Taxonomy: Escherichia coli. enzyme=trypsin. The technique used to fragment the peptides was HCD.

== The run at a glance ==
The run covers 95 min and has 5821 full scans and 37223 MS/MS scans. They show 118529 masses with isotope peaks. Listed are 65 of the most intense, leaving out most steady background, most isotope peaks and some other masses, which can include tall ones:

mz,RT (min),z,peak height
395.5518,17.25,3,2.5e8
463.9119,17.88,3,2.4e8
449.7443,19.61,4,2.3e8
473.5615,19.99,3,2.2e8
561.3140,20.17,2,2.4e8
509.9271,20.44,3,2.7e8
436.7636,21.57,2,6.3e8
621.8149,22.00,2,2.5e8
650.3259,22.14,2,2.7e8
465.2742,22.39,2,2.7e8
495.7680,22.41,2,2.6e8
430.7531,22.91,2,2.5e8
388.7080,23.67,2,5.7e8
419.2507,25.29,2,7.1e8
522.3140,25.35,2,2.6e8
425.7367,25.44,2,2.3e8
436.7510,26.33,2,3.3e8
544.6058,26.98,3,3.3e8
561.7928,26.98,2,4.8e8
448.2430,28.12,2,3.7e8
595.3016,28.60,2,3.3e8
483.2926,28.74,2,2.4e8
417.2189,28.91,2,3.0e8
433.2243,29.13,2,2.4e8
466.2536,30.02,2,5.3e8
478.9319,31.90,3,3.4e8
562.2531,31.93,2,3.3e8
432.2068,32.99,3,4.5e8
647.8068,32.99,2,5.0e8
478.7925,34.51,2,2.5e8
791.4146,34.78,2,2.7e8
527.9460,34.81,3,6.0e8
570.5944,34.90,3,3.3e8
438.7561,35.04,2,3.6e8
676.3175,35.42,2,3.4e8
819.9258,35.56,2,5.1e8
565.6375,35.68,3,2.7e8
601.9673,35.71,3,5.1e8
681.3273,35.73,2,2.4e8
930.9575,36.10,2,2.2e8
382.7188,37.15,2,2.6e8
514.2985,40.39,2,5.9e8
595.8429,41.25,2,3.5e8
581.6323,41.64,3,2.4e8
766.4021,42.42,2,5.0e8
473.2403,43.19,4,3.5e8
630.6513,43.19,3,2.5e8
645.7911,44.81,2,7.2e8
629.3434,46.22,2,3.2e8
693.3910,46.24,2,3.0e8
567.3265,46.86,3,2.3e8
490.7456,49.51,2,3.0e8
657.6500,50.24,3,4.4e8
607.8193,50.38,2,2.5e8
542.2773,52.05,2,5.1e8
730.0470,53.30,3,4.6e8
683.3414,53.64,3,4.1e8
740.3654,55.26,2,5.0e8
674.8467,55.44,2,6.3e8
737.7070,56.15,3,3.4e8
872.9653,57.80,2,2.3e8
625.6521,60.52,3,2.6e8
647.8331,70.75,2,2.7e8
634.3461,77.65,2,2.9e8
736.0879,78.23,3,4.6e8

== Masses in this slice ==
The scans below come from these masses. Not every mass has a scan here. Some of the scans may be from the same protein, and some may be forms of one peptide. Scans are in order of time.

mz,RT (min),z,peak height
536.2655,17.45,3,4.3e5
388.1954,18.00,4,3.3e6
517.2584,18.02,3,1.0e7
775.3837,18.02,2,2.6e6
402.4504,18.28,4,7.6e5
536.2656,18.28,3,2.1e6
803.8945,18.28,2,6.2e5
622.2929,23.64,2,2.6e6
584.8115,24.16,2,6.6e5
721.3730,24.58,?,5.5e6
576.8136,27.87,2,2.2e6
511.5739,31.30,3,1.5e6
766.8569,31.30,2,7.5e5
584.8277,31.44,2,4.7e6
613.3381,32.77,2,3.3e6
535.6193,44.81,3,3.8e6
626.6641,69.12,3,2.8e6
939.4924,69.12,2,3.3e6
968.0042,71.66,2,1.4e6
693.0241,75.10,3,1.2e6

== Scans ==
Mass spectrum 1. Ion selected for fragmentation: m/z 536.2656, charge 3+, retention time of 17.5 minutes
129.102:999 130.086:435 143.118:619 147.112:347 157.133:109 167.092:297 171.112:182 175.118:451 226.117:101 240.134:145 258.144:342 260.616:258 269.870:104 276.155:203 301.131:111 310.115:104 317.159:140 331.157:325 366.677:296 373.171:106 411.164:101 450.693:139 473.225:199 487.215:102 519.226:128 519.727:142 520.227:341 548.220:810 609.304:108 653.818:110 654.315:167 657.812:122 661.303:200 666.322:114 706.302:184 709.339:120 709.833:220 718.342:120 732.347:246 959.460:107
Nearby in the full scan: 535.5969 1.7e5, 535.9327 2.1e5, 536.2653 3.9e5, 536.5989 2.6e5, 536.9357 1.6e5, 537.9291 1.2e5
Sequences that fit:
1) [Carbamidomethyl]-DHTHLALNKEDEK, 35%
2) DH[Carbamidomethyl]THLALNKEDEK, 35%
The fragments leave the site open.
Protein: Respiratory nitrate reductase 1 alpha chain (narG, P09152), if the peptide is right
Peak labels under the best match:
m/z 129.102: y1-H2O
m/z 130.086: y1-NH3
m/z 147.112: y1
m/z 258.144: y2-H2O
m/z 260.616: y4++
m/z 276.155: y2
m/z 310.115: b2
m/z 331.157: b5++
m/z 366.677: b6++
m/z 373.171: y3-H2O
m/z 411.164: b3
m/z 487.215: int. NKED
m/z 520.227: y4
m/z 548.220: b4
m/z 657.812: b11-NH3++
m/z 661.303: b5
m/z 666.322: b11++
m/z 732.347: b6
m/z 959.460: b8

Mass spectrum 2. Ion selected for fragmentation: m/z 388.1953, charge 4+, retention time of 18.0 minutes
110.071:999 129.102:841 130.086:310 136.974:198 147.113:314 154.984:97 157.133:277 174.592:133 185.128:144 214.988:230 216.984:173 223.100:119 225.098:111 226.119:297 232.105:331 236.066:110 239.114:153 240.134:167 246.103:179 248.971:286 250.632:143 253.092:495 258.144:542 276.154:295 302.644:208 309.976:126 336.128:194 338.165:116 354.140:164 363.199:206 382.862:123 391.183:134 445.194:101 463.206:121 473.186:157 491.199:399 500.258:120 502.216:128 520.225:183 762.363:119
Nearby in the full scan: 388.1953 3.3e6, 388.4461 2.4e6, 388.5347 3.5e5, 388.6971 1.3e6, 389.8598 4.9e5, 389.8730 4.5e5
Sequences that fit:
1) DHTHLALNKEDEK, 99%
Protein: Respiratory nitrate reductase 1 alpha chain (narG, P09152)
Peak labels:
m/z 110.071: imm. H
m/z 129.102: y1-H2O
m/z 130.086: y1-NH3
m/z 147.113: y1
m/z 157.133: int. LA-CO
m/z 185.128: int. LA
m/z 225.098: a2
m/z 239.114: int. HT
m/z 246.103: b4++
m/z 253.092: b2
m/z 258.144: y2-H2O
m/z 276.154: y2
m/z 302.644: b5++
m/z 336.128: b3-H2O
m/z 338.165: b6++
m/z 354.140: b3
m/z 391.183: y3
m/z 463.206: a4
m/z 473.186: b4-H2O
m/z 491.199: b4
m/z 502.216: y4-H2O
m/z 520.225: y4
m/z 762.363: y6

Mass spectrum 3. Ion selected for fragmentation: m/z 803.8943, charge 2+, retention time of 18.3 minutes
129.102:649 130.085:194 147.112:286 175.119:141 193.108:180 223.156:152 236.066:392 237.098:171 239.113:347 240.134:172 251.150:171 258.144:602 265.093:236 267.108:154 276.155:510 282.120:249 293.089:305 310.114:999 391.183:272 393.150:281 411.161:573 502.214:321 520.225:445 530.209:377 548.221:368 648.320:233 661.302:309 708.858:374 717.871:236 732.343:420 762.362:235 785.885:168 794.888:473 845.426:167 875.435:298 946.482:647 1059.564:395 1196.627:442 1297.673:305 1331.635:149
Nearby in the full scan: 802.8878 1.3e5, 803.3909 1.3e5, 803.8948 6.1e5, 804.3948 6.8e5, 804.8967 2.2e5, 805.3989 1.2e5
Relative to scan 2, the neutral mass is about 57.02 Da heavier. Shared peaks include scan 2's y1, y2, y3, y4 and y6. Moved by the same mass: scan 2's b2 to 310.114, b3 to 411.161, b4 to 548.221.
Sequences that fit:
1) [Carbamidomethyl]-DHTHLALNKEDEK, 85%
Protein: Respiratory nitrate reductase 1 alpha chain (narG, P09152)
Peak labels:
m/z 129.102: y1-H2O
m/z 130.085: y1-NH3
m/z 147.112: y1
m/z 223.156: int. HL-CO
m/z 239.113: int. HT
m/z 251.150: int. HL
m/z 258.144: y2-H2O
m/z 276.155: y2
m/z 282.120: a2
m/z 310.114: b2
m/z 391.183: y3
m/z 393.150: b3-H2O
m/z 411.161: b3
m/z 502.214: y4-H2O
m/z 520.225: y4
m/z 530.209: b4-H2O
m/z 548.221: b4
m/z 648.320: y5
m/z 661.302: b5
m/z 708.858: y12-H2O++
m/z 717.871: y12++
m/z 732.343: b6
m/z 762.362: y6
m/z 794.888: precursor-H2O++
m/z 845.426: b7
m/z 946.482: y8
m/z 1059.564: y9
m/z 1196.627: y10
m/z 1297.673: y11
m/z 1331.635: b11

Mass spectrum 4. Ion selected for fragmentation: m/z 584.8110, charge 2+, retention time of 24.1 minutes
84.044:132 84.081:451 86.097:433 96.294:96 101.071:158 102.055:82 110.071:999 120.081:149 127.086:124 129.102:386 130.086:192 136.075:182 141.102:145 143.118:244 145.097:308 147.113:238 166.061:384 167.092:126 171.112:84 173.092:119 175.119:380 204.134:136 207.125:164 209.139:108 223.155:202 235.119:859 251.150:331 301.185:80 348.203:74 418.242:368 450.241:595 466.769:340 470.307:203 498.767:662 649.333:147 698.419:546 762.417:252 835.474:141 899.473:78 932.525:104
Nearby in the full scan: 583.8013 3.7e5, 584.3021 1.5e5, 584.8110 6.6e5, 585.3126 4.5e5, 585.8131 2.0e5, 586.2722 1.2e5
Sequences that fit:
1) TAPHIM[Oxidation]VVER, 99%
Protein: Respiratory nitrate reductase 1 alpha chain (narG, P09152)
Peak labels:
m/z 84.044: imm. E-H2O
m/z 86.097: imm. L/I
m/z 102.055: imm. E
m/z 110.071: imm. H
m/z 145.097: a2
m/z 173.092: b2
m/z 175.119: y1
m/z 348.203: int. PHI
m/z 418.242: y7-CH4SO++
m/z 450.241: y7++
m/z 466.769: y8-CH4SO++
m/z 498.767: y8++
m/z 649.333: y5
m/z 698.419: y6-CH4SO
m/z 762.417: y6
m/z 835.474: y7-CH4SO
m/z 899.473: y7
m/z 932.525: y8-CH4SO

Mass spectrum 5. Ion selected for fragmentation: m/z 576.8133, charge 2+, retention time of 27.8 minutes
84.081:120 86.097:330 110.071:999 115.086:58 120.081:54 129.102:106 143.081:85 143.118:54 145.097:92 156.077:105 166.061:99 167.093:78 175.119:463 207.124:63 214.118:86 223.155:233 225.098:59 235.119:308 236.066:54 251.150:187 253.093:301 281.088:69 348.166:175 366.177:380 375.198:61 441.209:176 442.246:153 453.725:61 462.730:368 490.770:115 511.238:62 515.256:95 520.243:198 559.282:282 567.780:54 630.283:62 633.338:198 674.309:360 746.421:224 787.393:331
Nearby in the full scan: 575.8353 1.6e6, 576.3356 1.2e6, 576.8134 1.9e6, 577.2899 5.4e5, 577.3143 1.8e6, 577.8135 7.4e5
Against scan 4, this peptide measures about 16.00 Da lighter. Recurring here: scan 4's y1. Shifted by that mass, divided by the ion's charge: scan 4's y5 to 633.338, y6 to 746.421, y7++ to 442.246, y8++ to 490.770.
Sequences that fit:
1) TAPHIMVVER, 99%
Protein: Respiratory nitrate reductase 1 alpha chain (narG, P09152)
Peak labels:
m/z 86.097: imm. L/I
m/z 110.071: imm. H
m/z 145.097: a2
m/z 175.119: y1
m/z 442.246: y7++
m/z 490.770: y8++
m/z 633.338: y5
m/z 746.421: y6

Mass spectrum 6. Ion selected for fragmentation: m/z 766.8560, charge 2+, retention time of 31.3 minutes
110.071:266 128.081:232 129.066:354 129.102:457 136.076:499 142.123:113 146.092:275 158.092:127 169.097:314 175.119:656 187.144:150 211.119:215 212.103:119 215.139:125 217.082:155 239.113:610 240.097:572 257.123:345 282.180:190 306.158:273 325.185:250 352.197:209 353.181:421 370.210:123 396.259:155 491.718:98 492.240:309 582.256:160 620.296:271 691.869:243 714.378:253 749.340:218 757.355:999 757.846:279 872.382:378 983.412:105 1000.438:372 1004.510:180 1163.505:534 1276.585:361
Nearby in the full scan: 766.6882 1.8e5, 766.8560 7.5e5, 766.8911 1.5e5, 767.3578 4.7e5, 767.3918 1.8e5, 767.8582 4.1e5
Sequences that fit:
1) QQLYQDHQWMR, 99%
Protein: Respiratory nitrate reductase 1 alpha chain (narG, P09152)
Peak labels:
m/z 110.071: imm. H
m/z 136.076: imm. Y
m/z 158.092: y1-NH3
m/z 175.119: y1
m/z 239.113: b2-H2O
m/z 240.097: b2-NH3
m/z 257.123: b2
m/z 306.158: y2
m/z 352.197: b3-H2O
m/z 353.181: b3-NH3
m/z 370.210: b3
m/z 491.718: y7-H2O++
m/z 492.240: y3
m/z 582.256: y8++
m/z 620.296: y4
m/z 757.355: y5
m/z 757.846: precursor-H2O++
m/z 872.382: y6
m/z 983.412: y7-NH3
m/z 1000.438: y7
m/z 1163.505: y8
m/z 1276.585: y9

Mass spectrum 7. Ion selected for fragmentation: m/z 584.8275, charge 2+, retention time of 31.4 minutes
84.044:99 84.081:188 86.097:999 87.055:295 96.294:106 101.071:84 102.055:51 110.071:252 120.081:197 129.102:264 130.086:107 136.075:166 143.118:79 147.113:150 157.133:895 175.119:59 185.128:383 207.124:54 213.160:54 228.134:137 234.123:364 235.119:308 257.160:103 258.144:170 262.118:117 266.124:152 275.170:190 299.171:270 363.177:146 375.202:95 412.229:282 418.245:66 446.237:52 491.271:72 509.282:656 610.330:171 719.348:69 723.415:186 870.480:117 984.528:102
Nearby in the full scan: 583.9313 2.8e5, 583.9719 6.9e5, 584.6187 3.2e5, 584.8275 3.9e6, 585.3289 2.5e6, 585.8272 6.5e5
Sequences that fit:
1) ALNFLTPHQK, 99%
Protein: Respiratory nitrate reductase 1 alpha chain (narG, P09152) (or a close relative)
Peak labels:
m/z 84.044: imm. Q-NH3
m/z 84.081: imm. K-NH3
m/z 86.097: imm. L/I
m/z 87.055: imm. N
m/z 101.071: imm. Q
m/z 110.071: imm. H
m/z 120.081: imm. F
m/z 129.102: y1-H2O
m/z 130.086: y1-NH3
m/z 147.113: y1
m/z 157.133: a2
m/z 185.128: b2
m/z 207.124: int. PH-CO
m/z 228.134: int. LN
m/z 234.123: int. NF-CO
m/z 235.119: int. PH
m/z 257.160: y2-H2O
m/z 258.144: y2-NH3
m/z 262.118: int. NF
m/z 266.124: int. HQ
m/z 275.170: y2
m/z 299.171: b3
m/z 363.177: int. PHQ
m/z 375.202: int. LNF
m/z 412.229: y3
m/z 418.245: a4
m/z 446.237: b4
m/z 491.271: y4-H2O
m/z 509.282: y4
m/z 610.330: y5
m/z 723.415: y6
m/z 870.480: y7
m/z 984.528: y8

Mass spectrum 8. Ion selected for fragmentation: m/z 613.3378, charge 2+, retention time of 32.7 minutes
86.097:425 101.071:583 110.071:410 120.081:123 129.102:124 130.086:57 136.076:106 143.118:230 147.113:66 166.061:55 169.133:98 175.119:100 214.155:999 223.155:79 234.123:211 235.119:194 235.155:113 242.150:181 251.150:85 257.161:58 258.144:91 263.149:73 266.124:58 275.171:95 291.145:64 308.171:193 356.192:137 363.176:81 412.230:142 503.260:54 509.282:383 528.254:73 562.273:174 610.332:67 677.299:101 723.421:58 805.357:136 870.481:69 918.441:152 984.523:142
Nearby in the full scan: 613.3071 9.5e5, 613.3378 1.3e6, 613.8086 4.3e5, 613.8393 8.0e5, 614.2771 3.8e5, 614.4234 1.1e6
Relative to scan 7, this peptide measures about 57.02 Da heavier. The peaks in common include scan 7's y1, y2, y3, y4, y5, y7 and y8. Shifted by that mass: that scan's b2 to 242.150, b3 to 356.192, b4 to 503.260.
Sequences that fit:
1) [Carbamidomethyl]-ALNFLTPHQK, 70%
Protein: Respiratory nitrate reductase 1 alpha chain (narG, P09152) (or a close relative), if the peptide is right
Peak labels:
m/z 86.097: imm. L/I
m/z 101.071: a1
m/z 110.071: imm. H
m/z 120.081: imm. F
m/z 129.102: y1-H2O
m/z 130.086: y1-NH3
m/z 147.113: y1
m/z 214.155: a2
m/z 235.119: int. PH
m/z 242.150: b2
m/z 257.161: y2-H2O
m/z 258.144: y2-NH3
m/z 266.124: int. HQ
m/z 275.171: y2
m/z 356.192: b3
m/z 363.176: int. PHQ
m/z 412.230: y3
m/z 503.260: b4
m/z 509.282: y4
m/z 610.332: y5
m/z 870.481: y7
m/z 984.523: y8

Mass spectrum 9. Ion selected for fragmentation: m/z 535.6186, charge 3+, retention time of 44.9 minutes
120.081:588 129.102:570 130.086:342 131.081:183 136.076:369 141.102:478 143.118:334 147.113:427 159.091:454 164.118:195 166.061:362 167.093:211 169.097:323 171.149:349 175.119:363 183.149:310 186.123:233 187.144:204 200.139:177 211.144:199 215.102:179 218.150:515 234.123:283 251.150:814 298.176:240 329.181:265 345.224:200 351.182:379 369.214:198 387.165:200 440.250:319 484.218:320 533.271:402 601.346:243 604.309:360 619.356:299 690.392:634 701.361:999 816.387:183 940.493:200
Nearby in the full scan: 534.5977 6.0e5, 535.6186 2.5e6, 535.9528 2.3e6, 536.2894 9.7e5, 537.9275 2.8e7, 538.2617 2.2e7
Sequences that fit:
1) IHPLSAAVDPAWEAK, 99%
Protein: Respiratory nitrate reductase 1 alpha chain (narG, P09152)
Peak labels:
m/z 129.102: y1-H2O
m/z 130.086: y1-NH3
m/z 141.102: int. PA-CO
m/z 147.113: y1
m/z 159.091: imm. W
m/z 169.097: int. PA
m/z 183.149: int. PL-CO
m/z 200.139: y2-H2O
m/z 211.144: int. PL
m/z 215.102: int. VD
m/z 218.150: y2
m/z 251.150: b2
m/z 298.176: int. PLS
m/z 329.181: y3-H2O
m/z 351.182: y6++
m/z 369.214: int. PLSA
m/z 387.165: int. AWE
m/z 440.250: int. PLSAA
m/z 484.218: int. PAWE
m/z 533.271: y4
m/z 601.346: b6-H2O
m/z 604.309: y5
m/z 619.356: b6
m/z 690.392: b7
m/z 701.361: y6
m/z 816.387: y7

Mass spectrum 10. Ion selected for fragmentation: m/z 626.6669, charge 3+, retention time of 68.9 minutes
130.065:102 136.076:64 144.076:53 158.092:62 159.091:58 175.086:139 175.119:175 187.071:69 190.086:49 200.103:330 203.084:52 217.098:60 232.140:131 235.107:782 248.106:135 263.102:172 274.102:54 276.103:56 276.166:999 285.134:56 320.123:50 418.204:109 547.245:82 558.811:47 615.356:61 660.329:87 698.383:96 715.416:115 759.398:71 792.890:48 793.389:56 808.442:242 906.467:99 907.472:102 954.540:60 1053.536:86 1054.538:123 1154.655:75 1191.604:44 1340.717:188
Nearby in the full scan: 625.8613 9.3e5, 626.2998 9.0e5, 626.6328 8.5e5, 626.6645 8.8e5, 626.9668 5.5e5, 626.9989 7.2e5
Sequences that fit:
1) DFGESLLVYRPPIDTR, 90%
Protein: Respiratory nitrate reductase 1 alpha chain (narG, P09152)
Peak labels:
m/z 136.076: imm. Y
m/z 158.092: y1-NH3
m/z 175.119: y1
m/z 187.071: int. GE
m/z 235.107: a2
m/z 263.102: b2
m/z 274.102: int. GES
m/z 276.166: y2
m/z 320.123: b3
m/z 558.811: y9++
m/z 615.356: y10++
m/z 698.383: y6
m/z 715.416: y12++
m/z 808.442: y14++

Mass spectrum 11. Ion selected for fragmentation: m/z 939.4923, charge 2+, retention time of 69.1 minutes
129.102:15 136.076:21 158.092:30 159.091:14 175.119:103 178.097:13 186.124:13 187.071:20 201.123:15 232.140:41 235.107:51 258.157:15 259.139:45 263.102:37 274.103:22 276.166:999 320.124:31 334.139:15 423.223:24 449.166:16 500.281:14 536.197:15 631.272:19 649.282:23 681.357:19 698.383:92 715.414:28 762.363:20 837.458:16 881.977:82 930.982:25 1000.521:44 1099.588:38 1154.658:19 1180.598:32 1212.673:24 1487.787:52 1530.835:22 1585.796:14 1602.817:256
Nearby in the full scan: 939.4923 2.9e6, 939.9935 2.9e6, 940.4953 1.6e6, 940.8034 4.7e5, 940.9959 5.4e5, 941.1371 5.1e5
The same neutral mass as scan 10, at another charge and at about the same time. Shared peaks include scan 10's b2, b3, y1, y2, y6 and y12++.
Sequences that fit:
1) DFGESLLVYRPPIDTR, 99%
Protein: Respiratory nitrate reductase 1 alpha chain (narG, P09152)
Peak labels:
m/z 136.076: imm. Y
m/z 158.092: y1-NH3
m/z 175.119: y1
m/z 187.071: int. GE
m/z 201.123: int. SL
m/z 235.107: a2
m/z 258.157: y2-H2O
m/z 259.139: y2-NH3
m/z 263.102: b2
m/z 274.103: int. GES
m/z 276.166: y2
m/z 320.124: b3
m/z 334.139: int. FGE
m/z 423.223: int. PPID
m/z 449.166: b4
m/z 536.197: b5
m/z 631.272: b6-H2O
m/z 649.282: b6
m/z 681.357: y6-NH3
m/z 698.383: y6
m/z 715.414: y12++
m/z 762.363: b7
m/z 837.458: y7-NH3
m/z 881.977: y15++
m/z 930.982: precursor-NH3++
m/z 1000.521: y8-NH3
m/z 1099.588: y9-NH3
m/z 1180.598: b10
m/z 1212.673: y10-NH3
m/z 1487.787: b13
m/z 1585.796: b14-NH3
m/z 1602.817: b14

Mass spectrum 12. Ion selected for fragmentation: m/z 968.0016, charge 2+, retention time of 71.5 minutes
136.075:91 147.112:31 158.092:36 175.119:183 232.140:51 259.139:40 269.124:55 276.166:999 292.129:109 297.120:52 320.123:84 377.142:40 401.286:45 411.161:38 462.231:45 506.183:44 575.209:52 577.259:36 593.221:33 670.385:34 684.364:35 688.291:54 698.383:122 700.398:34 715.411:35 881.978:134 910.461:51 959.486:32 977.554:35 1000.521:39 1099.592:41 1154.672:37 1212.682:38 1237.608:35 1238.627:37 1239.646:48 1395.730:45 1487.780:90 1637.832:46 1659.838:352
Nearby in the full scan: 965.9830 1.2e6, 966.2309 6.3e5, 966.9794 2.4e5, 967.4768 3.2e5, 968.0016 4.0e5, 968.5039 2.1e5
Relative to scan 10, this peptide measures about 57.01 Da heavier. The peaks in common include that scan's y1, y2, y6 and y12++. Moved by the same mass: scan 10's b3 to 377.142.
Sequences that fit:
1) [Carbamidomethyl]-DFGESLLVYRPPIDTR, 85%
Protein: Respiratory nitrate reductase 1 alpha chain (narG, P09152)
Peak labels:
m/z 136.075: imm. Y
m/z 158.092: y1-NH3
m/z 175.119: y1
m/z 259.139: y2-NH3
m/z 276.166: y2
m/z 292.129: a2
m/z 320.123: b2
m/z 377.142: b3
m/z 506.183: b4
m/z 575.209: b5-H2O
m/z 593.221: b5
m/z 688.291: b6-H2O
m/z 698.383: y6
m/z 715.411: y12++
m/z 881.978: y15++
m/z 959.486: precursor-NH3++
m/z 1000.521: y8-NH3
m/z 1099.592: y9-NH3
m/z 1212.682: y10-NH3
m/z 1659.838: b14

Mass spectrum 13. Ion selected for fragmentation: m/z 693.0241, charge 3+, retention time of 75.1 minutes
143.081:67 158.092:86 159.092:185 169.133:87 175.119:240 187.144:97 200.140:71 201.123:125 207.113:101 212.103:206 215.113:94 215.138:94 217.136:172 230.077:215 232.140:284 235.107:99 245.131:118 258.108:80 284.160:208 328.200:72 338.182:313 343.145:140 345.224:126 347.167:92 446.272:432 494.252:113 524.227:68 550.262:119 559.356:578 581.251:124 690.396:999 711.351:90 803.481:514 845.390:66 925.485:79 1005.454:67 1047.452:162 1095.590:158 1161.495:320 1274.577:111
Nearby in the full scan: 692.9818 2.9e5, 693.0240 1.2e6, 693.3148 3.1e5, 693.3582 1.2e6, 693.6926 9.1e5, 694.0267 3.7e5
Sequences that fit:
1) WGIHSTYSDNLLMLTLGR, 99%
Protein: Respiratory nitrate reductase 1 alpha chain (narG, P09152)
Peak labels:
m/z 158.092: y1-NH3
m/z 159.092: imm. W
m/z 175.119: y1
m/z 187.144: int. LT-CO
m/z 215.113: y2-NH3
m/z 215.138: int. LT
m/z 217.136: int. LM-CO
m/z 230.077: int. DN
m/z 232.140: y2
m/z 245.131: int. LM
m/z 328.200: y3-NH3
m/z 338.182: int. IHS
m/z 345.224: y3
m/z 446.272: y4
m/z 494.252: b4
m/z 524.227: b9++
m/z 559.356: y5
m/z 581.251: b10++
m/z 690.396: y6
m/z 803.481: y7
m/z 845.390: b7
m/z 1047.452: b9
m/z 1161.495: b10
m/z 1274.577: b11

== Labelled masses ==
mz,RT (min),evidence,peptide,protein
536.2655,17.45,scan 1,[Carbamidomethyl]-DHTHLALNKEDEK (only a guess),"narG, if the peptide is right"
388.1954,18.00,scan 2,DHTHLALNKEDEK,narG
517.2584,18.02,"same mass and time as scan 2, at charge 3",DHTHLALNKEDEK,narG
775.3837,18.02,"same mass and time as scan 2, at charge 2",DHTHLALNKEDEK,narG
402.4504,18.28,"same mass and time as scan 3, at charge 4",[Carbamidomethyl]-DHTHLALNKEDEK,narG
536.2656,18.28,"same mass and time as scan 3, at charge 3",[Carbamidomethyl]-DHTHLALNKEDEK,narG
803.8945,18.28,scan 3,[Carbamidomethyl]-DHTHLALNKEDEK,narG
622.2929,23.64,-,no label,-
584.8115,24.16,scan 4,TAPHIM[Oxidation]VVER,narG
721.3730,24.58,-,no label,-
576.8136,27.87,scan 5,TAPHIMVVER,narG
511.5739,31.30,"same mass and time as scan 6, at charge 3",QQLYQDHQWMR,narG
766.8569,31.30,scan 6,QQLYQDHQWMR,narG
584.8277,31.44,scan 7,ALNFLTPHQK,narG (or a close relative)
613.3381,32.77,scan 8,[Carbamidomethyl]-ALNFLTPHQK (uncertain),"narG (or a close relative), if the peptide is right"
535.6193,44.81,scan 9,IHPLSAAVDPAWEAK,narG
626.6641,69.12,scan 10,DFGESLLVYRPPIDTR,narG
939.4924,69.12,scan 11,DFGESLLVYRPPIDTR,narG
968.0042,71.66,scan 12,[Carbamidomethyl]-DFGESLLVYRPPIDTR,narG
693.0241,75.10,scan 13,WGIHSTYSDNLLMLTLGR,narG

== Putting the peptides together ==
- Scans 2, 3, 4, 5, 6, 7, 9, 10, 11, 12 and 13: 7 peptides of Respiratory nitrate reductase 1 alpha chain (narG, P09152). These scans cover residues 807-821, 882-891, 982-994, 1043-1069 and 1086-1113 of its 1247 residues. 1 of the peptides could also come from a close relative. Scans 1 and 8 may belong here too.